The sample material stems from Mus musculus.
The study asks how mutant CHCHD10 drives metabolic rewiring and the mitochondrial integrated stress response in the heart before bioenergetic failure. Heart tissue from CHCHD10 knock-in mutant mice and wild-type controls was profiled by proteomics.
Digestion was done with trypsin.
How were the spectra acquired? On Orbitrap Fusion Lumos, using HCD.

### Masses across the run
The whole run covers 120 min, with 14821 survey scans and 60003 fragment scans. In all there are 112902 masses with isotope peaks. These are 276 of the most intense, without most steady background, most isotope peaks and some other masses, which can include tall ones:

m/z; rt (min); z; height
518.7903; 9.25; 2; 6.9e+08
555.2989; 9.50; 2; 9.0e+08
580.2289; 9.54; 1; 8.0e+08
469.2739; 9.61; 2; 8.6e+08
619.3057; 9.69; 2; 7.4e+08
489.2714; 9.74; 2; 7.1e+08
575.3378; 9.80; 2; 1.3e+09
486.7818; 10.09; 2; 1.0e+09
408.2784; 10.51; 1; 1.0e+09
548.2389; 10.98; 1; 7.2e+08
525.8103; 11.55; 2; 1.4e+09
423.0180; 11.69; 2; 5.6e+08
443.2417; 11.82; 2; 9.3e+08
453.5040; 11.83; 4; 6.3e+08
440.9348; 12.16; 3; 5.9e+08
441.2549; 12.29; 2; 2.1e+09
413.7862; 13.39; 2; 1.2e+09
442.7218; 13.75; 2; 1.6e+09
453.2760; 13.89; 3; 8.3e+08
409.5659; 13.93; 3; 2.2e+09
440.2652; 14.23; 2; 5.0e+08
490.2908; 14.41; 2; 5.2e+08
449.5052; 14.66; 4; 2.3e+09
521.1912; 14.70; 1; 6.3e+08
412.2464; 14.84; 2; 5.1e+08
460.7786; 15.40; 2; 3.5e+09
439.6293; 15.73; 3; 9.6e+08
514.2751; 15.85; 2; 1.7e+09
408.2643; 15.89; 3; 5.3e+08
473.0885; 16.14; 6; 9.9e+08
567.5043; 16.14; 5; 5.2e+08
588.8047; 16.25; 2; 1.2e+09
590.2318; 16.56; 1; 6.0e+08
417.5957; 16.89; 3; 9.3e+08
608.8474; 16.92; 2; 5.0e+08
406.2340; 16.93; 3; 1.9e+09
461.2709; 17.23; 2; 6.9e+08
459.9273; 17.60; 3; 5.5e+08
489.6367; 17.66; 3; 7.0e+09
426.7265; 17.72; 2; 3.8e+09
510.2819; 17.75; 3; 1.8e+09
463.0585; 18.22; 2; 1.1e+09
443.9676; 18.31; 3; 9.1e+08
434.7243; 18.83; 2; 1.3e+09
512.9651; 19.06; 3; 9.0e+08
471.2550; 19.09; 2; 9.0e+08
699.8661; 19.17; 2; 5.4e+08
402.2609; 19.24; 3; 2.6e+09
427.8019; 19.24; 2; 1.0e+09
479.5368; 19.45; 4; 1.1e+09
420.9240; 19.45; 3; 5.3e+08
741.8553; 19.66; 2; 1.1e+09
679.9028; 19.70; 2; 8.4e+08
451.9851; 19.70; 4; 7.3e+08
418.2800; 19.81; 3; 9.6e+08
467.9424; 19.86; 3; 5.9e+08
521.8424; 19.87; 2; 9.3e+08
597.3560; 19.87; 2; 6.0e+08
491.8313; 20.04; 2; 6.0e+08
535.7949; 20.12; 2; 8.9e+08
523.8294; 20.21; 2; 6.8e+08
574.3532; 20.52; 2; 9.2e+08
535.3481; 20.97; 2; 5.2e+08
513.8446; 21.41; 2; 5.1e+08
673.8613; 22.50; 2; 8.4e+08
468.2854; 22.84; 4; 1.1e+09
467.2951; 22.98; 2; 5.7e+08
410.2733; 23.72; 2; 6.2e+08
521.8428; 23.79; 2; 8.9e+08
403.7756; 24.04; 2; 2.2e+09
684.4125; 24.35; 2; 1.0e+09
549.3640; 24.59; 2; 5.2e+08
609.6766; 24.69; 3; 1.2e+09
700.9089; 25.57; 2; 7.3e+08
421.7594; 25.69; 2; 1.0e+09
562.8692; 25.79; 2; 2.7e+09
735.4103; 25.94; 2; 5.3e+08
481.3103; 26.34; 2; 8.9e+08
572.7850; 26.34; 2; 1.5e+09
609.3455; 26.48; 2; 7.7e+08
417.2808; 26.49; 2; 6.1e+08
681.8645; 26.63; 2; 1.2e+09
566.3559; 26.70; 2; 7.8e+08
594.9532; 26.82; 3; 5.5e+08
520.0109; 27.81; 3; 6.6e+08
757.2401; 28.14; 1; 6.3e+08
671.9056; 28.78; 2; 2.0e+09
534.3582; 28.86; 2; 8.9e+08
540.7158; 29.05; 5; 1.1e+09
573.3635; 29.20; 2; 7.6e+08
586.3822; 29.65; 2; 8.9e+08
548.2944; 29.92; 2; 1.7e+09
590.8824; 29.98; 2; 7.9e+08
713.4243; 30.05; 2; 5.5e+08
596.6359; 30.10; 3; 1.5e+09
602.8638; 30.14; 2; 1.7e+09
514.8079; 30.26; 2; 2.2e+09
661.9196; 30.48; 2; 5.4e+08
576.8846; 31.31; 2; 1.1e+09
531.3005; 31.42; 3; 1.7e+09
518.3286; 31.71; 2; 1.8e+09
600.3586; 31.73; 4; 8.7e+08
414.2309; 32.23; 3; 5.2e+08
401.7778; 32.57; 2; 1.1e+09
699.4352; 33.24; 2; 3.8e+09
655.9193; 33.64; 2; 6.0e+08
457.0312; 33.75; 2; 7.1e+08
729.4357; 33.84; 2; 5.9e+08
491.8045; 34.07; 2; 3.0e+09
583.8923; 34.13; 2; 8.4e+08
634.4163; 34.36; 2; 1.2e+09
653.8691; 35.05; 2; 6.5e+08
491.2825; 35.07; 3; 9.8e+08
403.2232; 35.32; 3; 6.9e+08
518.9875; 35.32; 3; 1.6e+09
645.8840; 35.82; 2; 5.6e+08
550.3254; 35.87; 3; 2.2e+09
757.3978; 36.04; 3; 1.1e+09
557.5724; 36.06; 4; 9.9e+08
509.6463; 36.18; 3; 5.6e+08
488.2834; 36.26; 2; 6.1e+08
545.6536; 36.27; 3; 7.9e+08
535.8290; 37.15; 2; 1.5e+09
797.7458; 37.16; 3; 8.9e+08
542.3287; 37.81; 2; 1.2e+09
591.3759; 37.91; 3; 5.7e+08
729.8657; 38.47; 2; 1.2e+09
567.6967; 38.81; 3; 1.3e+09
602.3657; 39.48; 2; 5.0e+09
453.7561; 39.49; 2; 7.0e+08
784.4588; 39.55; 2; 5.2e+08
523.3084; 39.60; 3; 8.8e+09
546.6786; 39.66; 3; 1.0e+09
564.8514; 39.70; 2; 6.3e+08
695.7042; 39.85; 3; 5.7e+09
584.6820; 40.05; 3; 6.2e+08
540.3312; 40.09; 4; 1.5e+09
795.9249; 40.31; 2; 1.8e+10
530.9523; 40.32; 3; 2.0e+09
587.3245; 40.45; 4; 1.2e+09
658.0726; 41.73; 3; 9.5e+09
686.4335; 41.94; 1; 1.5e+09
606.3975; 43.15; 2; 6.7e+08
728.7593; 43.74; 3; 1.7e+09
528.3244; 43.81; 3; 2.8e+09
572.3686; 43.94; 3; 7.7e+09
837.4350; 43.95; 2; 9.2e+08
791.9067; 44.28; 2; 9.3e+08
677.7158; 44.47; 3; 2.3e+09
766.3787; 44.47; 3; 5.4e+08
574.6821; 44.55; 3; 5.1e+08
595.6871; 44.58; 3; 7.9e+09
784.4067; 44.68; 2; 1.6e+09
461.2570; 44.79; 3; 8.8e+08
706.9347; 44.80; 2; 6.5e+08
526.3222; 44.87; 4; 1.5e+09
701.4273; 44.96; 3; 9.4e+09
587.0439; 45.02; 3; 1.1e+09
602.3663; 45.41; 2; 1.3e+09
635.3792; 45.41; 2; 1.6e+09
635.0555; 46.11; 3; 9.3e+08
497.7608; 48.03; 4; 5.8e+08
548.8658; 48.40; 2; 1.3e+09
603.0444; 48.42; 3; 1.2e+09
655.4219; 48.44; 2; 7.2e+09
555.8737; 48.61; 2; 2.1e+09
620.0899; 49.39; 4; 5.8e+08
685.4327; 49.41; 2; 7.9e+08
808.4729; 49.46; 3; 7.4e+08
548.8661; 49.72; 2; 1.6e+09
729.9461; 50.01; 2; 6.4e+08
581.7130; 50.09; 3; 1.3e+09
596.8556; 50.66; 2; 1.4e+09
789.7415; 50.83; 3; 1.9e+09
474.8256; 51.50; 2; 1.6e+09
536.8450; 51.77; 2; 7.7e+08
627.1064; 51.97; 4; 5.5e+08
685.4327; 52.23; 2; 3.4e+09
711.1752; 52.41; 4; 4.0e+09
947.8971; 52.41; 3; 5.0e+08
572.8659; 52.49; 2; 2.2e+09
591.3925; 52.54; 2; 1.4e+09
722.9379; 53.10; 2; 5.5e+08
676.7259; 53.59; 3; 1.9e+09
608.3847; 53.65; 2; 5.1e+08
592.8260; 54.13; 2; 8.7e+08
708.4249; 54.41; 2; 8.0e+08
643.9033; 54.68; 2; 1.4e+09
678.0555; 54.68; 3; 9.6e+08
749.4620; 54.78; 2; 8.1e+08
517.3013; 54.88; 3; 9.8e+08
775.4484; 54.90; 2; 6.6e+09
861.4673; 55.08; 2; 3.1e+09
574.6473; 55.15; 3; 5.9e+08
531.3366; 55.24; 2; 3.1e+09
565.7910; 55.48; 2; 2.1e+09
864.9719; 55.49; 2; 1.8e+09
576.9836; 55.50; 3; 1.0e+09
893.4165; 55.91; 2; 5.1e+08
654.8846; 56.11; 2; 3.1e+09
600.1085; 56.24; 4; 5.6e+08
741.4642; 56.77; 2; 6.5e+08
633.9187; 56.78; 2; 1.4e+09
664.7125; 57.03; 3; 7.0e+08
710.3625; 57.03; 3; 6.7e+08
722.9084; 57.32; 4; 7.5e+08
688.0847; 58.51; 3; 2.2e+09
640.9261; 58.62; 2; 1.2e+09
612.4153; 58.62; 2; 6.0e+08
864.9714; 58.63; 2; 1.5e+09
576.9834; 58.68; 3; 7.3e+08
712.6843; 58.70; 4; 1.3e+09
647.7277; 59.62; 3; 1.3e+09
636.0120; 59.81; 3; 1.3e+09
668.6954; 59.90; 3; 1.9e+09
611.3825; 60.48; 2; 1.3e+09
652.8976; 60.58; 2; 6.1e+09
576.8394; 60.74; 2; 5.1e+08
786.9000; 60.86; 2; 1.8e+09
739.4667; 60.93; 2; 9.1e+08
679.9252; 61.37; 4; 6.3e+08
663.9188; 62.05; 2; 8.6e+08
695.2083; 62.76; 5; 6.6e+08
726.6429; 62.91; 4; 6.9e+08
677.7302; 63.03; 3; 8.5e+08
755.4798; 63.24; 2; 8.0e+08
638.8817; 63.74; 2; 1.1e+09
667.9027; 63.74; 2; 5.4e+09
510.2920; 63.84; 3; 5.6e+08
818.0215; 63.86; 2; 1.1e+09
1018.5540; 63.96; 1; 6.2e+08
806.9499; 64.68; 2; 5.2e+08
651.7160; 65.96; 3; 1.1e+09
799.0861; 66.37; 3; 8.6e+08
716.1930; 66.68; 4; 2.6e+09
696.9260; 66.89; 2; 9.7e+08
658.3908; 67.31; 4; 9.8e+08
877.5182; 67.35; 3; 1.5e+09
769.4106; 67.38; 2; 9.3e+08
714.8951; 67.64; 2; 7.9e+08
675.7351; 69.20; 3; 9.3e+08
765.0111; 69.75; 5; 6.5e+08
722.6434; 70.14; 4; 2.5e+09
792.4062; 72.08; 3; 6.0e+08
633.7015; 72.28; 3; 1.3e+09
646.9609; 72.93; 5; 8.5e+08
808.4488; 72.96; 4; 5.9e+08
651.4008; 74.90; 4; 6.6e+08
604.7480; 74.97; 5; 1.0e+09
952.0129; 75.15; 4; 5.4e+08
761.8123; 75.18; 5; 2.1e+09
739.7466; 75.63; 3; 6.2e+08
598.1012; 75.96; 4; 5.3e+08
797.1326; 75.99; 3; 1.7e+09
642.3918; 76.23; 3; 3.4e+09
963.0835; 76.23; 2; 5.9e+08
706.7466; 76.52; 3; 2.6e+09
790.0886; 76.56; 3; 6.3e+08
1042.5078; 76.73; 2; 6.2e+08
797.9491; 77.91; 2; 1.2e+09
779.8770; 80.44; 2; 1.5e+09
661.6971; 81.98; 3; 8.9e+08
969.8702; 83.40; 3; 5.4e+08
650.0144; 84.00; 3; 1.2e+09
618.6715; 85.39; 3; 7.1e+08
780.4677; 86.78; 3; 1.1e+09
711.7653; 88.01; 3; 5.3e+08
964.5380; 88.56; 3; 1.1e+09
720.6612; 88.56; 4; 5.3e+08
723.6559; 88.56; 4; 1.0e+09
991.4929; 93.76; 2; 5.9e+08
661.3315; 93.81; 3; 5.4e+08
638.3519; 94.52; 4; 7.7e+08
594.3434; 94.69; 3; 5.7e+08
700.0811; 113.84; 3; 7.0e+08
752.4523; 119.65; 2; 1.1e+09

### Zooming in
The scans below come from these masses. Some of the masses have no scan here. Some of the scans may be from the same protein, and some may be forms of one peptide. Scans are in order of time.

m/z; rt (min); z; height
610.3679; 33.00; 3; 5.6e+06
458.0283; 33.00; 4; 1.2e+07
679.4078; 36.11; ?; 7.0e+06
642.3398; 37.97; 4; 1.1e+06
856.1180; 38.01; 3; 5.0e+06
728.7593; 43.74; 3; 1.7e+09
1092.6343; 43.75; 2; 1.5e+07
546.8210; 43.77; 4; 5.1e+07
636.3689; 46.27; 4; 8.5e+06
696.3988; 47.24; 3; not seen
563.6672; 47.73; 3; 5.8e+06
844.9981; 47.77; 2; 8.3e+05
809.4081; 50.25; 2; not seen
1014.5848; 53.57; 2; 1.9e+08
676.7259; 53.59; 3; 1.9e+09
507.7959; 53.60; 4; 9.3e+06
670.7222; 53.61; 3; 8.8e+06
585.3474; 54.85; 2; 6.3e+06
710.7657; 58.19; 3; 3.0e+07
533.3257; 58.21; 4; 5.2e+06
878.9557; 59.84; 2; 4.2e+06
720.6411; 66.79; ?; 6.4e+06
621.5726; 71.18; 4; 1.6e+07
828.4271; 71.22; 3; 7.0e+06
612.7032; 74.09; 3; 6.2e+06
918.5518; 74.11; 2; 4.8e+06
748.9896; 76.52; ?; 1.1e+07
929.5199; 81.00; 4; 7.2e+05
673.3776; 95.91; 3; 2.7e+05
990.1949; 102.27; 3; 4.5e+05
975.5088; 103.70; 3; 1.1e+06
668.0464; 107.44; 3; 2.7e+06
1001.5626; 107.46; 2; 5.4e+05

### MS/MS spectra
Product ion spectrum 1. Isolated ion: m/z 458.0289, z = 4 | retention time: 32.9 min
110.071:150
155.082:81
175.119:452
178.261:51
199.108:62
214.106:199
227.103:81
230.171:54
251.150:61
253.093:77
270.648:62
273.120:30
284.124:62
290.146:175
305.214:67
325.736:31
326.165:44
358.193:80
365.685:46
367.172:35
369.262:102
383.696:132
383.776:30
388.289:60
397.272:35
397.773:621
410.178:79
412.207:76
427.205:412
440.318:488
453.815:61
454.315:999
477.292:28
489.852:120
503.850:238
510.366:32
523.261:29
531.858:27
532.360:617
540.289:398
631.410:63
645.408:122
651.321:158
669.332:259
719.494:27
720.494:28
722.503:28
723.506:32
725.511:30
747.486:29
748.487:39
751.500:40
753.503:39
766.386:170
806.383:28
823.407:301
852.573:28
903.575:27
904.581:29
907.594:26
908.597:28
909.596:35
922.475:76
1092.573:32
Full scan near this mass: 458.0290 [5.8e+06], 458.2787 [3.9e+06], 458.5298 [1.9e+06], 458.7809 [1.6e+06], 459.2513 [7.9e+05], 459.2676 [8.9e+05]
Likeliest peptide: [+304.2071]-K[+304.2071]GLVGPELHDR [99%]
From: Plectin (Plec, Q9QXS1)
Ion assignments: 110.07 (immonium H); 155.08 (internal GP); 175.12 (y1); 199.11 (internal PE-CO); 214.11 (y3++); 227.10 (internal PE); 251.15 (internal LH); 253.09 (internal HD); 270.65 (y4++); 273.12 (y2-NH3); 284.12 (internal GPE); 290.15 (y2); 305.21 (whole tag); 326.17 (y5-H2O++); 369.26 (b1++); 383.70 (y6++); 397.77 (b2++); 410.18 (y3-NH3); 412.21 (y7++); 427.21 (y3); 454.32 (b3++); 503.85 (b4++); 523.26 (y4-NH3); 532.36 (b5++); 540.29 (y4); 645.41 (b7++); 651.32 (y5-H2O); 669.33 (y5); 766.39 (y6); 806.38 (y7-NH3); 823.41 (y7); 922.48 (y8); 1092.57 (y10)

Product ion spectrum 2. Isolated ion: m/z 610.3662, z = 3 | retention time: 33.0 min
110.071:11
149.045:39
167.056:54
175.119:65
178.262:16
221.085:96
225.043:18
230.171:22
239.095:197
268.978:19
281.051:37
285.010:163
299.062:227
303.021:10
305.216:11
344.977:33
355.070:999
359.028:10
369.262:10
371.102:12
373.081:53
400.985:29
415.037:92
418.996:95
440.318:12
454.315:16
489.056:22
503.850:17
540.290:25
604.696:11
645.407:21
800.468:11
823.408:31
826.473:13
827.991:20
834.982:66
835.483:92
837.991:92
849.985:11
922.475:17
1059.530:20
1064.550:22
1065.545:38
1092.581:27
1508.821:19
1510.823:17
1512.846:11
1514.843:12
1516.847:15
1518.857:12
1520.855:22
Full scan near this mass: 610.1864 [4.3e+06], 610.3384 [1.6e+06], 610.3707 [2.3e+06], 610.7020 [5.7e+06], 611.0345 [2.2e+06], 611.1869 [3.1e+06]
The same neutral mass as scan 1, at another charge and at about the same time. Recurring here: scan 1's b3++, b4++, b7++, y1, y4, y7, y8 and y10.
Likeliest peptide: [+304.2071]-K[+304.2071]GLVGPELHDR [90%]
From: Plectin (Plec, Q9QXS1)
Ion assignments: 110.07 (immonium H); 175.12 (y1); 305.22 (whole tag); 369.26 (b1++); 454.32 (b3++); 503.85 (b4++); 540.29 (y4); 604.70 (precursor-NH3+++); 645.41 (b7++); 823.41 (y7); 827.99 (b10++); 922.48 (y8); 1092.58 (y10)

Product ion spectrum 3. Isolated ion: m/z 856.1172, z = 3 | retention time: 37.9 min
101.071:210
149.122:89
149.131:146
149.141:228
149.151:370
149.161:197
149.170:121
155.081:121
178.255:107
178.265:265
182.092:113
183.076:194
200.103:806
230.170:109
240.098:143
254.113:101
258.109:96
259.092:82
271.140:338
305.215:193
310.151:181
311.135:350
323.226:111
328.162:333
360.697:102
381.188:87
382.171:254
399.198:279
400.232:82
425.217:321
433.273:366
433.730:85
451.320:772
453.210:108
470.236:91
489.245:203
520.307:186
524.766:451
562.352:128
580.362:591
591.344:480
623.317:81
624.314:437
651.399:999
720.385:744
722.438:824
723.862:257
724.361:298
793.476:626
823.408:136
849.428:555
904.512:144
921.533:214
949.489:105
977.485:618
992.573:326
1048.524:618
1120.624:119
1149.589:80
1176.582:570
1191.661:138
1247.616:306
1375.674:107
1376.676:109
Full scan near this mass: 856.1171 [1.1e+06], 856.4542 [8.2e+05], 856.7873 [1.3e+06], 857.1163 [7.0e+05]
Likeliest peptide: [+304.2071]-QSAEEQAQAQAQAQAAAEK[+304.2071] [99%]
From: Plectin (Plec, Q9QXS1)
Ion assignments: 101.07 (immonium Q); 200.10 (internal QA); 240.10 (internal EQ-H2O); 258.11 (internal EQ); 259.09 (internal EE); 271.14 (internal AQA); 305.22 (whole tag); 328.16 (internal QAQ); 399.20 (internal QAQA); 433.27 (b1); 451.32 (y1); 520.31 (b2); 562.35 (y2-H2O); 580.36 (y2); 591.34 (b3); 651.40 (y3); 720.39 (b4); 722.44 (y4); 793.48 (y5); 849.43 (b5); 904.51 (y6-NH3); 921.53 (y6); 949.49 (a6); 977.49 (b6); 992.57 (y7); 1048.52 (b7); 1120.62 (y8); 1176.58 (b8); 1191.66 (y9); 1247.62 (b9); 1375.67 (b10); 1376.68 (b10 iso1)

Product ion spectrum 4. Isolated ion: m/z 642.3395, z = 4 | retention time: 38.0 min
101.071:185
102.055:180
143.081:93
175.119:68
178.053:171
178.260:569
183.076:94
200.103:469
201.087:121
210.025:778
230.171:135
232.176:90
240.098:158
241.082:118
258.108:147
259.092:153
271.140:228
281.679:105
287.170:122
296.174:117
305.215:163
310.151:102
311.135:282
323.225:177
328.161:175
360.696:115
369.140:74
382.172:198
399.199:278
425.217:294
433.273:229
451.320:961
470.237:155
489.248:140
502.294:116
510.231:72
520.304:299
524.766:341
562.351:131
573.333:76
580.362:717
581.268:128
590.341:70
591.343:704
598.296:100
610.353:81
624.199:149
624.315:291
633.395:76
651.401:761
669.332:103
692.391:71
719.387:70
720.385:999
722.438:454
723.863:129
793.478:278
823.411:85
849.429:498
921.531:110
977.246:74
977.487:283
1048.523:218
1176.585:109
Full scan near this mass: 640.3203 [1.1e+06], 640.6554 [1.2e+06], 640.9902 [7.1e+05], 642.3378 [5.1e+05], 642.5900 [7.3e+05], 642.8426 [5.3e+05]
Same neutral mass as scan 3, at another charge and at about the same time. Recurring here: that scan's b7, b8, y1, y2, y3, y4, y5 and y6.
Likeliest peptide: [+304.2071]-QSAEEQAQAQAQAQAAAEK[+304.2071] [99%]
From: Plectin (Plec, Q9QXS1)
Ion assignments: 101.07 (immonium Q); 102.06 (immonium E); 143.08 (internal AA); 183.08 (internal AE-H2O); 200.10 (internal QA); 201.09 (internal AE); 240.10 (internal EQ-H2O); 241.08 (internal EE-H2O); 258.11 (internal EQ); 259.09 (internal EE); 271.14 (internal AQA); 281.68 (y2-H2O++); 305.22 (whole tag); 328.16 (internal QAQ); 399.20 (internal QAQA); 433.27 (b1); 451.32 (y1); 502.29 (b2-H2O); 520.30 (b2); 562.35 (y2-H2O); 573.33 (b3-H2O); 580.36 (y2); 591.34 (b3); 633.40 (y3-H2O); 651.40 (y3); 692.39 (a4); 720.39 (b4); 722.44 (y4); 793.48 (y5); 849.43 (b5); 921.53 (y6); 977.49 (b6); 1048.52 (b7); 1176.59 (b8)

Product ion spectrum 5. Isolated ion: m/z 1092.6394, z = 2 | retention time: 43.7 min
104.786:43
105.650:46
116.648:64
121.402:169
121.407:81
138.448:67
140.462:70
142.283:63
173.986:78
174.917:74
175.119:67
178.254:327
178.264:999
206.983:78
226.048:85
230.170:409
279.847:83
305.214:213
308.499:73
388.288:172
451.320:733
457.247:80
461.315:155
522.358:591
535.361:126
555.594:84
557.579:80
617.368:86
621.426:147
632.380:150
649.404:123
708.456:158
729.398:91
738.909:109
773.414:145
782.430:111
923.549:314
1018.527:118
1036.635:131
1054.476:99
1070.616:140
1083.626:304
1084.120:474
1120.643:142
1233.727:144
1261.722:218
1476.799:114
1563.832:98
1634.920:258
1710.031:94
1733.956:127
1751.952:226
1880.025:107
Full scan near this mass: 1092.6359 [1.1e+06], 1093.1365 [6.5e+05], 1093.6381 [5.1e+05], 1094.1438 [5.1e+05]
Likeliest peptide: [+304.2071]-RGNNTTSLLSQSVAK[+304.2071] [99%]
From: Cytochrome b-c1 complex subunit 2, mitochondrial (Uqcrc2, Q9DB77)
Ion assignments: 305.21 (whole tag); 451.32 (y1); 461.32 (b1); 522.36 (y2); 621.43 (y3); 632.38 (b3); 708.46 (y4); 729.40 (b4-NH3); 738.91 (b11++); 773.41 (b12-H2O++); 782.43 (b12++); 923.55 (y6); 1018.53 (b7-NH3); 1036.64 (y7); 1083.63 (precursor-H2O++); 1084.12 (precursor-NH3++); 1233.73 (a9); 1261.72 (b9); 1476.80 (b11); 1563.83 (b12); 1733.96 (b14)

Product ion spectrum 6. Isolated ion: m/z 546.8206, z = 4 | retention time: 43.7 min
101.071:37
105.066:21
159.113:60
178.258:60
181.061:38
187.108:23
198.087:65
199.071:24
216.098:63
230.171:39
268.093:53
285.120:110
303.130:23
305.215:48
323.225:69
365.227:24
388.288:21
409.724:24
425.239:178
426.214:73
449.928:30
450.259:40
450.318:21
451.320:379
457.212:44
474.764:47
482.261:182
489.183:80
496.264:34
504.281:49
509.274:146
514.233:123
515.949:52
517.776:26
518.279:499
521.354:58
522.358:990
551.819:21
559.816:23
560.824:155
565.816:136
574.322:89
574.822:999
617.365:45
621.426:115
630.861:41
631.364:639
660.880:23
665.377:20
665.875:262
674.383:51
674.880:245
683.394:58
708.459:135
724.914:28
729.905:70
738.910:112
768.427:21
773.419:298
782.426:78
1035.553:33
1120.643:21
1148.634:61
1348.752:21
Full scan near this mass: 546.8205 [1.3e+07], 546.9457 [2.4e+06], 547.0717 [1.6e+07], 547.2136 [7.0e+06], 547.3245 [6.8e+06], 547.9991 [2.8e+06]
The same neutral mass as scan 5, in a different charge state and at about the same time. Shared peaks include scan 5's b11++, b12++, y1, y2, y3 and y4.
Likeliest peptide: [+304.2071]-RGNNTTSLLSQSVAK[+304.2071] [99%]
From: Cytochrome b-c1 complex subunit 2, mitochondrial (Uqcrc2, Q9DB77)
Ion assignments: 101.07 (immonium Q); 159.11 (internal SV-CO); 187.11 (internal SV); 198.09 (internal NT-H2O); 216.10 (internal NT); 285.12 (internal SQS-H2O); 303.13 (internal SQS); 305.22 (whole tag); 451.32 (y1); 474.76 (b6++); 509.27 (b7-H2O++); 518.28 (b7++); 522.36 (y2); 565.82 (b8-H2O++); 574.82 (b8++); 621.43 (y3); 631.36 (b9++); 665.88 (b10-H2O++); 674.88 (b10++); 708.46 (y4); 729.91 (b11-H2O++); 738.91 (b11++); 768.43 (y12-NH3++); 773.42 (b12-H2O++); 782.43 (b12++); 1035.55 (b7); 1120.64 (a8); 1148.63 (b8); 1348.75 (b10)

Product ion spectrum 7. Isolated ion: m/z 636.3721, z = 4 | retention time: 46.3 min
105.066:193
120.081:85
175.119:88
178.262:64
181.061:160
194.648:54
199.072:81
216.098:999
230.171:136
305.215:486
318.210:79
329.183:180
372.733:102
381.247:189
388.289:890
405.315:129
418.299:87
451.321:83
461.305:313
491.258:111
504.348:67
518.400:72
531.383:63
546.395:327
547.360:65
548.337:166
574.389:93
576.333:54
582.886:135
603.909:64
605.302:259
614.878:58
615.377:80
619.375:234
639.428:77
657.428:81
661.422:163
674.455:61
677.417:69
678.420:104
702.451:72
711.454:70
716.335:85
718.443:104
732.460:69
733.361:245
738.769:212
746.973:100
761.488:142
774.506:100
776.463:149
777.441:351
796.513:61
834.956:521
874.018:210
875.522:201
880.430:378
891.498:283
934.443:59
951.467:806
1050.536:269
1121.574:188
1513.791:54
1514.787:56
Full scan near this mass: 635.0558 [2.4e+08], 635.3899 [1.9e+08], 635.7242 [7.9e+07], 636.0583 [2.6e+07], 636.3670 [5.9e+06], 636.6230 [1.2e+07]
Likeliest peptide: SQLK[+304.2071]IDK[+304.2071]AVAFQNSQTR [99%]
From: Cytochrome b-c1 complex subunit 2, mitochondrial (Uqcrc2, Q9DB77)
Ion assignments: 120.08 (immonium F); 175.12 (y1); 199.07 (b2-NH3); 216.10 (b2); 305.22 (whole tag); 329.18 (b3); 372.73 (b4-NH3++); 381.25 (b4++); 491.26 (y4); 504.35 (internal K[+304.2071]A); 518.40 (internal LK[+304.2071]-CO); 546.40 (internal LK[+304.2071]); 548.34 (internal DK[+304.2071]); 605.30 (y5); 619.38 (internal DK[+304.2071]A); 661.42 (internal K[+304.2071]ID); 674.46 (internal QLK[+304.2071]); 702.45 (b7-H2O++); 711.45 (b7++); 716.34 (y6-NH3); 718.44 (internal DK[+304.2071]AV); 732.46 (internal IDK[+304.2071]A); 733.36 (y6); 738.77 (y14+++); 746.97 (b8++); 761.49 (b4); 774.51 (internal LK[+304.2071]ID); 776.46 (y15+++); 777.44 (y11++); 796.51 (b9++); 834.96 (y12++); 880.43 (y7); 891.50 (y13++); 934.44 (y8-NH3); 951.47 (y8); 1050.54 (y9); 1121.57 (y10)

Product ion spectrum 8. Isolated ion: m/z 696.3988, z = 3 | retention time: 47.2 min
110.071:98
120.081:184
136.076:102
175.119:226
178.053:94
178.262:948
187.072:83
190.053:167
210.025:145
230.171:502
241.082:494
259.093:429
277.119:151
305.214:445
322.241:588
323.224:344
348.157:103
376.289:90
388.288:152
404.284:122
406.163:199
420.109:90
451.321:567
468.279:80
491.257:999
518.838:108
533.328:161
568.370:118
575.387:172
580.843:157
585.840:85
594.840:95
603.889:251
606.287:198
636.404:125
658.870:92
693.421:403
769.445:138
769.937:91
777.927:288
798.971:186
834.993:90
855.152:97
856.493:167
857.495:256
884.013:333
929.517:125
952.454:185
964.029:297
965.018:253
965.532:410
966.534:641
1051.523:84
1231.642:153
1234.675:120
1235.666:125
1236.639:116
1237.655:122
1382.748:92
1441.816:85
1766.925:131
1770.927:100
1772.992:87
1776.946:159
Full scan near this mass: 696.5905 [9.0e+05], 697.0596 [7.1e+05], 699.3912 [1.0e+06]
Likeliest peptide: [+304.2071]-IDK[+304.2071]AVAFQN[+0.9840]SQTR [99%]
From: Cytochrome b-c1 complex subunit 2, mitochondrial (Uqcrc2, Q9DB77)
Ion assignments: 120.08 (immonium F); 175.12 (y1); 305.21 (whole tag); 491.26 (y4); 518.84 (b4++); 533.33 (b2); 568.37 (b5++); 603.89 (b6++); 606.29 (y5); 777.93 (y11++); 798.97 (b9++); 952.45 (y8); 1051.52 (y9)

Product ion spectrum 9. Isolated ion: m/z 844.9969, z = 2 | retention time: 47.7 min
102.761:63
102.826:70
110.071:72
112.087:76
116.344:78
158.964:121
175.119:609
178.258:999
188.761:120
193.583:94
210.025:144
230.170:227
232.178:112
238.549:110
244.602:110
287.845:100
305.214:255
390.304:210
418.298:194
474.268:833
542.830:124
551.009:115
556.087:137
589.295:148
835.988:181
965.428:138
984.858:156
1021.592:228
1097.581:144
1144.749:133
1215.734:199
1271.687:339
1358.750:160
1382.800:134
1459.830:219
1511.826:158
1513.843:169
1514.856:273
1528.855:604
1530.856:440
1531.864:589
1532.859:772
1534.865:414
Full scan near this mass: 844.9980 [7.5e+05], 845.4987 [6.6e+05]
Likeliest peptide: [+304.2071]-ISYK[+304.2071]DALDR [98%]
From: Plectin (Plec, Q9QXS1)
Ion assignments: 112.09 (immonium R-NH3); 175.12 (y1); 305.21 (whole tag); 390.30 (a1); 418.30 (b1); 474.27 (y4); 589.30 (y5); 835.99 (precursor-H2O++); 1021.59 (y6); 1215.73 (b5); 1271.69 (y8); 1382.80 (b7-NH3); 1514.86 (b8)

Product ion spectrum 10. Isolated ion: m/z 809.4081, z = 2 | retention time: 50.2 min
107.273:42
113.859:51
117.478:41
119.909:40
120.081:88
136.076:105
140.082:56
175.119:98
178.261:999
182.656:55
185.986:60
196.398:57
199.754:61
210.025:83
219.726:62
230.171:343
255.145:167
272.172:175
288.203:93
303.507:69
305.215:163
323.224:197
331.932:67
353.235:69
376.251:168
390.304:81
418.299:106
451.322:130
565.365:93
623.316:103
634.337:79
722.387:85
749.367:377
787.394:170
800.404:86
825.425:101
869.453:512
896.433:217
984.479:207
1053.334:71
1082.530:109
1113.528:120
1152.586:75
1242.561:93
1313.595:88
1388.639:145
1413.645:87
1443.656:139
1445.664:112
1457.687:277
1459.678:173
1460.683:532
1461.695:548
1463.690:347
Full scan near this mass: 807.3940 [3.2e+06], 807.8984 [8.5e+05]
Likeliest peptide: [+304.2071]-AEEDFVSYTPR [99%]
From: Paladin (Pald1, P70261)
Ion assignments: 120.08 (immonium F); 136.08 (immonium Y); 175.12 (y1); 255.15 (y2-NH3); 272.17 (y2); 305.22 (whole tag); 376.25 (b1); 623.32 (y5); 634.34 (b3); 722.39 (y6); 749.37 (b4); 800.40 (precursor-H2O++); 869.45 (y7); 896.43 (b5); 984.48 (y8); 1082.53 (b7); 1113.53 (y9); 1242.56 (y10)

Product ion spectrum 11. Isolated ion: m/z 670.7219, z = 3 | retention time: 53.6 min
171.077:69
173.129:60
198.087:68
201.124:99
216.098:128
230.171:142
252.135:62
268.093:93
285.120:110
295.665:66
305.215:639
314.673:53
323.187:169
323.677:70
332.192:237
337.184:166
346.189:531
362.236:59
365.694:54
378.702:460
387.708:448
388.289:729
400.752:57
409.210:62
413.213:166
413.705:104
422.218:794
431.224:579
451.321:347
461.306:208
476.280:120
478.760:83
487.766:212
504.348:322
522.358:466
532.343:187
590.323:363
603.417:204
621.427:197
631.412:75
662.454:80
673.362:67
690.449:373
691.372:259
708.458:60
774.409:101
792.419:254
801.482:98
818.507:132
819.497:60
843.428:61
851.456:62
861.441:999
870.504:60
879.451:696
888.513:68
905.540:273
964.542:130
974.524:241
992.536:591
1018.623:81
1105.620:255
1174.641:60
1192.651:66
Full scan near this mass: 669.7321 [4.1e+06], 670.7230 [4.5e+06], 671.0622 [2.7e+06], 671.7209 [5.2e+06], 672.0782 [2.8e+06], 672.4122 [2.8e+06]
Against scan 6, this peptide measures about 174.11 Da lighter. Recurring here: that scan's y1, y2 and y3.
Likeliest peptide: [+304.2071]-GNNTTSLLSQS[-18.0106]VAK[+304.2071] [85%]
From: Cytochrome b-c1 complex subunit 2, mitochondrial (Uqcrc2, Q9DB77)
Ion assignments: 173.13 (internal SL-CO); 198.09 (internal QS[-18.0106]); 201.12 (internal SL); 216.10 (internal NT); 285.12 (internal SQS[-18.0106]); 305.22 (whole tag); 362.24 (b1); 400.75 (y5-H2O++); 451.32 (y1); 476.28 (b2); 504.35 (y2-H2O); 522.36 (y2); 590.32 (b3); 603.42 (y3-H2O); 621.43 (y3); 673.36 (b4-H2O); 690.45 (y4); 691.37 (b4); 774.41 (b5-H2O); 792.42 (b5); 801.48 (y5-NH3); 818.51 (y5); 851.46 (a6); 861.44 (b6-H2O); 879.45 (b6); 888.51 (y6-NH3); 905.54 (y6); 964.54 (a7); 974.52 (b7-H2O); 992.54 (b7); 1018.62 (y7); 1105.62 (b8); 1174.64 (b9-H2O); 1192.65 (b9)

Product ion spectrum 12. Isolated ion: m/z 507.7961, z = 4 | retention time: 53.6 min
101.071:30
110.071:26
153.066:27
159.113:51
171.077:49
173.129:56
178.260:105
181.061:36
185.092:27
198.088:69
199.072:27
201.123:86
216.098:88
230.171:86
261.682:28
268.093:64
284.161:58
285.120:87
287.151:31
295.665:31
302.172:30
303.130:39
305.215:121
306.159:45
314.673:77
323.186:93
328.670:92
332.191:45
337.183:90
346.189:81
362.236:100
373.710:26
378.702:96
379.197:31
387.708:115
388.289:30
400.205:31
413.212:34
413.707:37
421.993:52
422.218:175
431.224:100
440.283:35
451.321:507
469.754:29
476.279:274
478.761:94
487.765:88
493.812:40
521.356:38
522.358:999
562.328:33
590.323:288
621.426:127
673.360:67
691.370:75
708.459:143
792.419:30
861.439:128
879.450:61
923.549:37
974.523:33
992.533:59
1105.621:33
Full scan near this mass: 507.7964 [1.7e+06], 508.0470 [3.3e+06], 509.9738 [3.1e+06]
Against scan 11, this peptide measures about 18.01 Da heavier. Shared peaks include scan 11's b4, b5, b6, b7, b8, y1, y2 and y3. Shifted by that mass: that scan's y4 to 708.46, y6 to 923.55.
Likeliest peptide: [+304.2071]-GNNTTSLLSQSVAK[+304.2071] [99%]
From: Cytochrome b-c1 complex subunit 2, mitochondrial (Uqcrc2, Q9DB77)
Ion assignments: 101.07 (immonium Q); 173.13 (internal SL-CO); 198.09 (internal NT-H2O); 201.12 (internal SL); 216.10 (internal NT); 261.68 (y2++); 284.16 (internal TSL-H2O); 285.12 (internal SQS-H2O); 302.17 (internal TSL); 303.13 (internal SQS); 305.22 (whole tag); 362.24 (b1); 451.32 (y1); 476.28 (b2); 522.36 (y2); 562.33 (a3); 590.32 (b3); 621.43 (y3); 673.36 (b4-H2O); 691.37 (b4); 708.46 (y4); 792.42 (b5); 861.44 (b6-H2O); 879.45 (b6); 923.55 (y6); 974.52 (b7-H2O); 992.53 (b7); 1105.62 (b8)

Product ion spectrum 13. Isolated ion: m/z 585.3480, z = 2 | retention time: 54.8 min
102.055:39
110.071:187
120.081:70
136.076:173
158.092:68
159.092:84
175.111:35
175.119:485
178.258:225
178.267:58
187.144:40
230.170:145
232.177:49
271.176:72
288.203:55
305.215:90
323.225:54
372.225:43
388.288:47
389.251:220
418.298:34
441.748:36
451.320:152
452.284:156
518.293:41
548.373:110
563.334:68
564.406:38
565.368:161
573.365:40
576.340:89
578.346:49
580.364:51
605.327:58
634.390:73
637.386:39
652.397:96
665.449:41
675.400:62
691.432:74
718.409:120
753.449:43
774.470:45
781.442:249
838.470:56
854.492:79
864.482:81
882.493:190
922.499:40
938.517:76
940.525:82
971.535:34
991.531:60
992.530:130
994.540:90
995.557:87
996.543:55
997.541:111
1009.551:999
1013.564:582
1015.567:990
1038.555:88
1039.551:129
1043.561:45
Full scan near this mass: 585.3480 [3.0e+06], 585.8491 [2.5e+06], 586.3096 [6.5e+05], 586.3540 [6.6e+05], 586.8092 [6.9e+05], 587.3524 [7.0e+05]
Likeliest peptide: [+304.2071]-FISETLR [99%]
From: Plectin (Plec, Q9QXS1)
Ion assignments: 102.06 (immonium E); 120.08 (immonium F); 158.09 (y1-NH3); 175.12 (y1); 271.18 (y2-NH3); 288.20 (y2); 305.22 (whole tag); 372.23 (y3-NH3); 389.25 (y3); 452.28 (b1); 518.29 (y4); 565.37 (b2); 576.34 (precursor-H2O++); 605.33 (y5); 634.39 (b3-H2O); 652.40 (b3); 718.41 (y6); 753.45 (a4); 781.44 (b4); 864.48 (b5-H2O); 882.49 (b5)
Another precursor seems to contribute: [+304.2071]-SVSLYYTGEK[+304.2071], 3+, precursor 585.67. Ions: 451.32 (y1); 578.35 (b3); 580.36 (y2); 637.39 (y3); 691.43 (b4); 854.49 (b5)

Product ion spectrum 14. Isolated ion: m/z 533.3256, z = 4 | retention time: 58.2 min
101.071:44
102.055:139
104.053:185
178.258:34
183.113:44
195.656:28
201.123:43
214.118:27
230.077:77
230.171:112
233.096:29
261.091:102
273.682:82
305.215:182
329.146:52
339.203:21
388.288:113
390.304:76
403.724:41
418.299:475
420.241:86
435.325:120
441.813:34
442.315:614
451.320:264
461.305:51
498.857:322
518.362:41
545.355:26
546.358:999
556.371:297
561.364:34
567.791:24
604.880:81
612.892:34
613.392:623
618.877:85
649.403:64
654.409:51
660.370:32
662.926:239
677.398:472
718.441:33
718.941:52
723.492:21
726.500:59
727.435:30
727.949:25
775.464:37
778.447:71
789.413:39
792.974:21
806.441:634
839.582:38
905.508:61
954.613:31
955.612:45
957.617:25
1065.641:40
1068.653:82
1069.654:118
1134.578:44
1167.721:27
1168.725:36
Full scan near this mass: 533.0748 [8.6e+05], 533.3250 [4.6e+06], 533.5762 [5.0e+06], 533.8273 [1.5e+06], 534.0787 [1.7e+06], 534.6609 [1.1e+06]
Likeliest peptide: [+304.2071]-LQMEVNDIK[+304.2071]K[+304.2071] [99%]
From: SH3 domain-containing kinase-binding protein 1 (Sh3kbp1, Q8R550)
Ion assignments: 101.07 (immonium Q); 102.06 (immonium E); 104.05 (immonium M); 214.12 (internal VN); 230.08 (internal ND); 233.10 (internal ME-CO); 261.09 (internal ME); 305.22 (whole tag); 329.15 (internal VND); 390.30 (a1); 418.30 (b1); 442.32 (y2++); 451.32 (y1); 498.86 (y3++); 518.36 (a2); 546.36 (b2); 556.37 (y4++); 604.88 (y5-NH3++); 613.39 (y5++); 649.40 (a3); 654.41 (y6-NH3++); 660.37 (b3-NH3); 662.93 (y6++); 677.40 (b3); 718.44 (y7-H2O++); 718.94 (y7-NH3++); 775.46 (internal NDIK[+304.2071]); 778.45 (a4); 789.41 (b4-NH3); 792.97 (y8++); 806.44 (b4); 905.51 (b5); 1065.64 (precursor++); 1134.58 (b7)

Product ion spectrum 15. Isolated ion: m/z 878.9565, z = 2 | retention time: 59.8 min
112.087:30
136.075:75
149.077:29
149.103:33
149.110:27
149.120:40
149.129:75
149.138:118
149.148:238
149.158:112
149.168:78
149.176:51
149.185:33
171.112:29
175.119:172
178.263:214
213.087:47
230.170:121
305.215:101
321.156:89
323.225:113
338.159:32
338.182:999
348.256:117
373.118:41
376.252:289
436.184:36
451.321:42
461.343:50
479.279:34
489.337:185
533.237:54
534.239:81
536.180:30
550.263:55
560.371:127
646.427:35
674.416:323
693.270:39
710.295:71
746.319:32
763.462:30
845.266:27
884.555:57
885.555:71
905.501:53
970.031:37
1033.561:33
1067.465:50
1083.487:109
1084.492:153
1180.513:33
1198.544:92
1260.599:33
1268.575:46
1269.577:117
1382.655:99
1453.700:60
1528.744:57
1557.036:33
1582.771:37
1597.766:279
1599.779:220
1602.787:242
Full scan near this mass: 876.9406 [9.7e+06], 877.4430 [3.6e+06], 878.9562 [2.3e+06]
Likeliest peptide: [+304.2071]-ALANPLYC[+57.0215]PDYR [99%]
From: Cytochrome b-c1 complex subunit 2, mitochondrial (Uqcrc2, Q9DB77)
Ion assignments: 112.09 (immonium R-NH3); 136.08 (immonium Y); 175.12 (y1); 213.09 (internal PD); 305.22 (whole tag); 321.16 (y2-NH3); 338.18 (y2); 348.26 (a1); 373.12 (internal C[+57.0215]PD); 376.25 (b1); 436.18 (y3-NH3); 461.34 (a2); 489.34 (b2); 533.24 (y4-NH3); 534.24 (internal PLYC[+57.0215]); 536.18 (internal YC[+57.0215]PD); 550.26 (y4); 560.37 (b3); 674.42 (b4); 693.27 (y5-NH3); 710.30 (y5); 746.32 (internal PLYC[+57.0215]PD); 884.56 (b6); 1083.49 (y8); 1180.51 (y9-NH3); 1268.58 (y10)

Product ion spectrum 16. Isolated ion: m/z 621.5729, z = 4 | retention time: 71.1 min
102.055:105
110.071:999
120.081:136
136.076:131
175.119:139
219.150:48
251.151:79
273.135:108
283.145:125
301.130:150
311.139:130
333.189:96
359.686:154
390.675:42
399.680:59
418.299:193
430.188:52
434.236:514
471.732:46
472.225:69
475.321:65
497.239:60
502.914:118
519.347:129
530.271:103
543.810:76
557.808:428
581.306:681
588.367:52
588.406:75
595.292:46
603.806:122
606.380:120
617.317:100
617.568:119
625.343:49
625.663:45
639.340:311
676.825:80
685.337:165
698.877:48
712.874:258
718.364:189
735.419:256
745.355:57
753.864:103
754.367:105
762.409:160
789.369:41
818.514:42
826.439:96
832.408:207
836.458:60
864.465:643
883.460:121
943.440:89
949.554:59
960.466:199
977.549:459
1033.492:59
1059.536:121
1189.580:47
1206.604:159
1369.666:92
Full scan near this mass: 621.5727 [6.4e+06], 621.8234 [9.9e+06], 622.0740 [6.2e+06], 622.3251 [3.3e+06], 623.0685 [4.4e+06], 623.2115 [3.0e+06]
Likeliest peptide: [+304.2071]-ITSEELHYFVQNHFTSAR [99%]
From: Cytochrome b-c1 complex subunit 2, mitochondrial (Uqcrc2, Q9DB77)
Ion assignments: 102.06 (immonium E); 110.07 (immonium H); 120.08 (immonium F); 136.08 (immonium Y); 175.12 (y1); 251.15 (internal LH); 273.14 (internal HY-CO); 283.15 (internal YF-CO); 301.13 (internal HY); 311.14 (internal YF); 333.19 (y3); 359.69 (y6++); 418.30 (b1); 434.24 (y4); 471.73 (y8-H2O++); 472.23 (y8-NH3++); 502.91 (y12+++); 519.35 (b2); 530.27 (y9++); 557.81 (b7++); 581.31 (y5); 588.37 (b3-H2O); 595.29 (y10-NH3++); 603.81 (y10++); 606.38 (b3); 617.32 (precursor-NH3++++); 617.57 (precursor-NH3++++ iso1); 639.34 (b8++); 676.83 (y11-NH3++); 685.34 (y11++); 712.87 (b9++); 718.36 (y6); 735.42 (b4); 745.36 (y12-NH3++); 753.86 (y12++); 754.37 (y12++ iso1); 762.41 (b10++); 826.44 (b11++); 832.41 (y7); 864.47 (b5); 883.46 (b12++); 943.44 (y8-NH3); 949.55 (a6); 960.47 (y8); 977.55 (b6); 1033.49 (y17++); 1059.54 (y9); 1189.58 (y10-NH3); 1206.60 (y10); 1369.67 (y11)

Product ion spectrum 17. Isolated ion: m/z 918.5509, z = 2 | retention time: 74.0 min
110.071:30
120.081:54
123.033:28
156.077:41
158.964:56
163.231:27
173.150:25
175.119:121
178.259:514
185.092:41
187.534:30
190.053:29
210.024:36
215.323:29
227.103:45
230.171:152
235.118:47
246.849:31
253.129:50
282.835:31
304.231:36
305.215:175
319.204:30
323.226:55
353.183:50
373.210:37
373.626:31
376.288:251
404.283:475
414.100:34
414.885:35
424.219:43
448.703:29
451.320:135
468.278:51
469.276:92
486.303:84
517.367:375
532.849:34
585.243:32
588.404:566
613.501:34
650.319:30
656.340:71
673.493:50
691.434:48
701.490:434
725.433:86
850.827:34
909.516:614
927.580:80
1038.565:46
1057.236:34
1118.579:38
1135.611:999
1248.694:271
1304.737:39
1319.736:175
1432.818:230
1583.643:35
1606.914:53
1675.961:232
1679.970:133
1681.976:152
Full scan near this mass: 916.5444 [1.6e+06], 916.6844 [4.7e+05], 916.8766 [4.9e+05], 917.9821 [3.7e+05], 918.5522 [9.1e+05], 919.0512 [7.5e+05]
Likeliest peptide: [+304.2071]-VLALPEPSPAAPTLR [99%]
From: Plectin (Plec, Q9QXS1)
Ion assignments: 175.12 (y1); 185.09 (internal PS); 227.10 (internal PE); 305.22 (whole tag); 353.18 (internal PSPA); 376.29 (a1); 404.28 (b1); 424.22 (internal PSPAA); 469.28 (y4-NH3); 486.30 (y4); 517.37 (b2); 588.40 (b3); 673.49 (a4); 701.49 (b4); 725.43 (y7); 909.52 (y9); 927.58 (b6); 1038.57 (y10); 1118.58 (y11-NH3); 1135.61 (y11); 1248.69 (y12); 1319.74 (y13); 1432.82 (y14)

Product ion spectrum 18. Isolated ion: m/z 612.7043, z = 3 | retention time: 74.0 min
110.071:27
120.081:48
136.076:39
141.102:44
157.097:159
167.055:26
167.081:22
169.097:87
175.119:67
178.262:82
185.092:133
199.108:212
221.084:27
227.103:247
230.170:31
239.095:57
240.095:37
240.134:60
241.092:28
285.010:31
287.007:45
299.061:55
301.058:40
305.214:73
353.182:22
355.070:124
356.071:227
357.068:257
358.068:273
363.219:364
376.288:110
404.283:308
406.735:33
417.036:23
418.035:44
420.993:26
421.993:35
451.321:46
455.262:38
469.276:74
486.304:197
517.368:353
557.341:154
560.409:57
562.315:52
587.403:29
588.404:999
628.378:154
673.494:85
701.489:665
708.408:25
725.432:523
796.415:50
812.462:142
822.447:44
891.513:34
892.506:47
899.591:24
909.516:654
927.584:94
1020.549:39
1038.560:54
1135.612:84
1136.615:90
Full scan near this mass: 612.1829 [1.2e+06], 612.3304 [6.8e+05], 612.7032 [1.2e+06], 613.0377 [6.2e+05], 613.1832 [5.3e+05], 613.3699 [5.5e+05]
Same neutral mass as scan 17, at another charge and at about the same time. Shared peaks include that scan's b4, b6, y1, y4, y7, y9, y10 and y11.
Likeliest peptide: [+304.2071]-VLALPEPSPAAPTLR [99%]
From: Plectin (Plec, Q9QXS1)
Ion assignments: 141.10 (internal PA-CO); 157.10 (internal PS-CO); 167.08 (internal PS-H2O); 169.10 (internal PA); 175.12 (y1); 185.09 (internal PS); 199.11 (internal PT); 227.10 (internal PE); 240.13 (internal PAA); 305.21 (whole tag); 353.18 (internal PSPA); 363.22 (y7++); 376.29 (a1); 404.28 (b1); 406.74 (y8++); 455.26 (y9++); 469.28 (y4-NH3); 486.30 (y4); 517.37 (b2); 557.34 (y5); 560.41 (a3); 588.40 (b3); 628.38 (y6); 673.49 (a4); 701.49 (b4); 708.41 (y7-NH3); 725.43 (y7); 812.46 (y8); 891.51 (y9-H2O); 899.59 (a6); 909.52 (y9); 927.58 (b6); 1020.55 (y10-H2O); 1038.56 (y10); 1135.61 (y11); 1136.62 (y11 iso1)

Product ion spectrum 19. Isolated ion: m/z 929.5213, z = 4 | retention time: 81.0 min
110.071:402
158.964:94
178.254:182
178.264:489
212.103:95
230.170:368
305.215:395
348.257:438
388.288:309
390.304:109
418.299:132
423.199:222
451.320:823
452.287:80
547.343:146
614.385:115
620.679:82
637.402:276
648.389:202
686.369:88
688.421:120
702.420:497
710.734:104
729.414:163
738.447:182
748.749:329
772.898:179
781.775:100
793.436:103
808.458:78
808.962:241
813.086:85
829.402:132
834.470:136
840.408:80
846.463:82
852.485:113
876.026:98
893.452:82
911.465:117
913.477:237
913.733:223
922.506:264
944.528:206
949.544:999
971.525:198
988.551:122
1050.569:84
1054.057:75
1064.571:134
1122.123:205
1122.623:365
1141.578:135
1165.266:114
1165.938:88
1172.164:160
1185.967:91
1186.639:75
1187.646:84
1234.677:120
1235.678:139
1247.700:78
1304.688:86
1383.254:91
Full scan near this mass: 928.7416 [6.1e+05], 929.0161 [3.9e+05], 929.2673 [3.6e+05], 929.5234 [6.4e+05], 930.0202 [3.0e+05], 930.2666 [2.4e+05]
Likeliest peptide: [+304.2071]-IETWHK[+304.2071]PDLGTLENVHGLDPNTWK[+304.2071] isolated at M+2 [85%]; else [+304.2071]-IETWHK[+304.2071]PDLGTLEN[+0.9840]VHGLDPNTWK[+304.2071] isolated at M+1 [5%]
The 1 Da shift has two readings: isotope or deamidation.
From: Phosphatidylinositol transfer protein beta isoform (Pitpnb, P53811)
Ion assignments for the leading candidate: 110.07 (immonium H); 305.22 (whole tag); 390.30 (a1); 418.30 (b1); 423.20 (internal HGLD); 451.32 (y1); 547.34 (b2); 637.40 (y2); 648.39 (b3); 686.37 (y9++); 702.42 (b6++); 738.45 (y3); 808.46 (b8++); 808.96 (b8++ iso1); 834.47 (b4); 852.49 (y4); 949.54 (y5); 971.53 (b5); 1064.57 (y6); 1122.12 (b14++); 1122.62 (b14++ iso1); 1234.68 (y8); 1235.68 (y8 iso1)

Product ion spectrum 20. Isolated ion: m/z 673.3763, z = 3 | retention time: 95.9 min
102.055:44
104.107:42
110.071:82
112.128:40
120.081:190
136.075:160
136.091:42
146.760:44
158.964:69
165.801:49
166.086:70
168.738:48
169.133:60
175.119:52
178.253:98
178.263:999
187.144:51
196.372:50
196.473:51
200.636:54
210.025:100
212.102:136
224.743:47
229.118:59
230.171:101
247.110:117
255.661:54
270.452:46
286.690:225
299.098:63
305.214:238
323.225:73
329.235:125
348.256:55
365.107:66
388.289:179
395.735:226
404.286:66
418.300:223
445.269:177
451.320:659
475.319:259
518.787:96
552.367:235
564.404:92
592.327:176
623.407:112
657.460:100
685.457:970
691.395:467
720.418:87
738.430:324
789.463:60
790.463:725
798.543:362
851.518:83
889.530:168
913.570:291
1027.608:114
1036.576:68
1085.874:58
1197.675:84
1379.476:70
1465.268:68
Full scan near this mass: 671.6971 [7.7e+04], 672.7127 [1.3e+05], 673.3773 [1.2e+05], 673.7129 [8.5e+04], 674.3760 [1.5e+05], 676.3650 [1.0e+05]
Likeliest peptide: [+304.2071]-TADVVVM[+15.9949]MLDATK[+304.2071] [98%]
From: Developmentally-regulated GTP-binding protein 2 (Drg2, Q9QXB9)
Ion assignments: 305.21 (whole tag); 451.32 (y1); 552.37 (y2); 592.33 (b3); 623.41 (y3); 691.40 (b4); 720.42 (y4-H2O); 738.43 (y4); 790.46 (b5); 851.52 (y5); 889.53 (b6); 1036.58 (b7)

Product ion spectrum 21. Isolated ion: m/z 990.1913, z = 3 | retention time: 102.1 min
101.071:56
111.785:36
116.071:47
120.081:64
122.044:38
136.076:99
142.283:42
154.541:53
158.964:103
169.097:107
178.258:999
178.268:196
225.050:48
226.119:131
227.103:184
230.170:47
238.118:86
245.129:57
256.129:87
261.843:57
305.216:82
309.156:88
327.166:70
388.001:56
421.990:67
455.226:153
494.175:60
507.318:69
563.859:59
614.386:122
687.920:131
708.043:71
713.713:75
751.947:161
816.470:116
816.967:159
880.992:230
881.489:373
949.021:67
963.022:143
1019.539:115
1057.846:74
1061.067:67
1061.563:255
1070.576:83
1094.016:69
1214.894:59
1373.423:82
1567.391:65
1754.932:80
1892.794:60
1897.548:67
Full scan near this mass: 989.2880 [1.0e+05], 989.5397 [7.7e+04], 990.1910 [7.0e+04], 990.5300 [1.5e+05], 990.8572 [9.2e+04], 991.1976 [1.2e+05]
Likeliest peptide: [+304.2071]-FK[+304.2071]ELTFQEEYNTLFPASAQP [90%]
From: Isoform 1B of Synaptogyrin-1 (Syngr1, O55100-2)
Ion assignments: 101.07 (immonium Q); 116.07 (y1); 120.08 (immonium F); 136.08 (immonium Y); 226.12 (y2-H2O); 227.10 (y2-NH3); 238.12 (internal PAS-H2O); 256.13 (internal PAS); 305.22 (whole tag); 327.17 (internal PASA); 455.23 (y5-H2O); 507.32 (b3++); 563.86 (b4++); 614.39 (b5++); 687.92 (b6++); 751.95 (b7++); 816.47 (b8++); 816.97 (b8++ iso1); 880.99 (b9++); 881.49 (b9++ iso1); 1019.54 (b11++); 1061.07 (b12-H2O++); 1061.56 (b12-NH3++)

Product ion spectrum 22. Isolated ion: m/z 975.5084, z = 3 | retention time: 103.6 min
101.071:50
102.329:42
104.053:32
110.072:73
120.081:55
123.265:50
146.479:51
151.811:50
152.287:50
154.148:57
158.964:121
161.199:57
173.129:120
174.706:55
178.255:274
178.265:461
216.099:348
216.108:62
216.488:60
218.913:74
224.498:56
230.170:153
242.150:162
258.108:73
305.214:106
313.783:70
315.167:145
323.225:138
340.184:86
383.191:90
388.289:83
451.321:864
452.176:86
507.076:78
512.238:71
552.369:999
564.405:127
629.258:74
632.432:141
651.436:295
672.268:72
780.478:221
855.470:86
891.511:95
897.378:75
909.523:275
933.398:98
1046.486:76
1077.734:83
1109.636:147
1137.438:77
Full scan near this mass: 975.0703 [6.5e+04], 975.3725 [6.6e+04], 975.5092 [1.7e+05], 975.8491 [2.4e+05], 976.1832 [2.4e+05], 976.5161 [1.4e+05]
Likeliest peptide: SQVMDEATALQLQEGLTSIEEVTK[+304.2071] [90%]
From: Plectin (Plec, Q9QXS1)
Ion assignments: 101.07 (immonium Q); 104.05 (immonium M); 216.10 (b2); 242.15 (internal LQ); 258.11 (internal QE); 305.21 (whole tag); 315.17 (b3); 451.32 (y1); 552.37 (y2); 651.44 (y3); 672.27 (b6-H2O); 780.48 (y4); 891.51 (y5-H2O); 909.52 (y5); 933.40 (b9); 1046.49 (b10); 1109.64 (y7)

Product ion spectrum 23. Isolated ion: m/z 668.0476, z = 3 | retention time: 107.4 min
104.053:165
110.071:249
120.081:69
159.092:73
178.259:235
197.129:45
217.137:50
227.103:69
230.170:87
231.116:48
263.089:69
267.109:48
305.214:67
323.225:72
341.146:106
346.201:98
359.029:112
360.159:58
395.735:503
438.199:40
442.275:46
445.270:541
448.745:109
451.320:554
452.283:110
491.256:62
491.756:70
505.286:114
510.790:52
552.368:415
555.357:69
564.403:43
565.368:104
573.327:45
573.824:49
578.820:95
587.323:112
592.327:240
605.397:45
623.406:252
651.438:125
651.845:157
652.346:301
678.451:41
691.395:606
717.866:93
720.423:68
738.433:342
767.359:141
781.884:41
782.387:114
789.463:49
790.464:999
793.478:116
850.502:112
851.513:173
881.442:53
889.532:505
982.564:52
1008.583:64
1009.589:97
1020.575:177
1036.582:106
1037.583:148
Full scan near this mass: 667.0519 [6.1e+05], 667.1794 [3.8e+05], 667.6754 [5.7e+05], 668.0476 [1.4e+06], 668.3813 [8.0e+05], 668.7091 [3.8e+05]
Against scan 20, this peptide measures about 15.99 Da lighter. Shared peaks include scan 20's b4, b5, b6, y1, y2, y3, y4 and y5. Shifted by that mass: that scan's b7 to 1020.58.
Likeliest peptide: [+304.2071]-TADVVVMMLDATK[+304.2071] [99%]
From: Developmentally-regulated GTP-binding protein 2 (Drg2, Q9QXB9)
Ion assignments: 104.05 (immonium M); 231.12 (internal VM); 263.09 (internal MM); 305.21 (whole tag); 360.16 (internal MLD); 451.32 (y1); 552.37 (y2); 592.33 (b3); 605.40 (y3-H2O); 623.41 (y3); 691.40 (b4); 720.42 (y4-H2O); 738.43 (y4); 790.46 (b5); 851.51 (y5); 889.53 (b6); 982.56 (y6); 1020.58 (b7)

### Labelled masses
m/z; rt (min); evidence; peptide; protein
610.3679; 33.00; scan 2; [+304.2071]-K[+304.2071]GLVGPELHDR; Plec
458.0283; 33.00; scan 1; [+304.2071]-K[+304.2071]GLVGPELHDR; Plec
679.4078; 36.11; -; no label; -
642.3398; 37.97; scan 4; [+304.2071]-QSAEEQAQAQAQAQAAAEK[+304.2071]; Plec
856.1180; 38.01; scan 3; [+304.2071]-QSAEEQAQAQAQAQAAAEK[+304.2071]; Plec
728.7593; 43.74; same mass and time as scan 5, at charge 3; [+304.2071]-RGNNTTSLLSQSVAK[+304.2071]; Uqcrc2
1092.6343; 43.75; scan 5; [+304.2071]-RGNNTTSLLSQSVAK[+304.2071]; Uqcrc2
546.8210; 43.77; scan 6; [+304.2071]-RGNNTTSLLSQSVAK[+304.2071]; Uqcrc2
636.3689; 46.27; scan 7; SQLK[+304.2071]IDK[+304.2071]AVAFQNSQTR; Uqcrc2
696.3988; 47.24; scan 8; [+304.2071]-IDK[+304.2071]AVAFQN[+0.9840]SQTR; Uqcrc2
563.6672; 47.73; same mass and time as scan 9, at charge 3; [+304.2071]-ISYK[+304.2071]DALDR; Plec
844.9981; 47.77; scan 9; [+304.2071]-ISYK[+304.2071]DALDR; Plec
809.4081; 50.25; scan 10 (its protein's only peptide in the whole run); [+304.2071]-AEEDFVSYTPR; Pald1 (rests on one peptide)
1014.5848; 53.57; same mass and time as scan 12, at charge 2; [+304.2071]-GNNTTSLLSQSVAK[+304.2071]; Uqcrc2
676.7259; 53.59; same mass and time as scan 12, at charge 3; [+304.2071]-GNNTTSLLSQSVAK[+304.2071]; Uqcrc2
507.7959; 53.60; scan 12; [+304.2071]-GNNTTSLLSQSVAK[+304.2071]; Uqcrc2
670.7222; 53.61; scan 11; [+304.2071]-GNNTTSLLSQS[-18.0106]VAK[+304.2071]; Uqcrc2
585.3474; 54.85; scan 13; [+304.2071]-FISETLR; Plec
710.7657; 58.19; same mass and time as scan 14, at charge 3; [+304.2071]-LQMEVNDIK[+304.2071]K[+304.2071]; Sh3kbp1
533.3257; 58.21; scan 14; [+304.2071]-LQMEVNDIK[+304.2071]K[+304.2071]; Sh3kbp1
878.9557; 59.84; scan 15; [+304.2071]-ALANPLYC[+57.0215]PDYR; Uqcrc2
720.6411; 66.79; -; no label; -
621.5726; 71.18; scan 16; [+304.2071]-ITSEELHYFVQNHFTSAR; Uqcrc2
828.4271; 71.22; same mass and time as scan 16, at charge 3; [+304.2071]-ITSEELHYFVQNHFTSAR; Uqcrc2
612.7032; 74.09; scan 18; [+304.2071]-VLALPEPSPAAPTLR; Plec
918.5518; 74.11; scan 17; [+304.2071]-VLALPEPSPAAPTLR; Plec
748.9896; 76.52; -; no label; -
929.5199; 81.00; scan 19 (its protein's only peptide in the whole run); [+304.2071]-IETWHK[+304.2071]PDLGTLENVHGLDPNTWK[+304.2071] isolated at M+2; Pitpnb (rests on one peptide)
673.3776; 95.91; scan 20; [+304.2071]-TADVVVM[+15.9949]MLDATK[+304.2071]; Drg2
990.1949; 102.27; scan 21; [+304.2071]-FK[+304.2071]ELTFQEEYNTLFPASAQP; Syngr1
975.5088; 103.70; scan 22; SQVMDEATALQLQEGLTSIEEVTK[+304.2071]; Plec
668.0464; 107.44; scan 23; [+304.2071]-TADVVVMMLDATK[+304.2071]; Drg2
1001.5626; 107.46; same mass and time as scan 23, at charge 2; [+304.2071]-TADVVVMMLDATK[+304.2071]; Drg2

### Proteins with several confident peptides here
- Scans 1, 2, 3, 4, 9, 13, 17, 18 and 22: 6 peptides of Plectin (Plec, Q9QXS1). These scans cover residues 1195-1209, 1481-1487, 2264-2282, 3894-3904, 4044-4067 and 4588-4596 of its 4691 residues.
- Scans 5, 6, 7, 8, 11, 12, 15 and 16: 6 peptides of Cytochrome b-c1 complex subunit 2, mitochondrial (Uqcrc2, Q9DB77). These scans cover residues 156-172, 185-196, 200-217 and 301-315 of its 453 residues.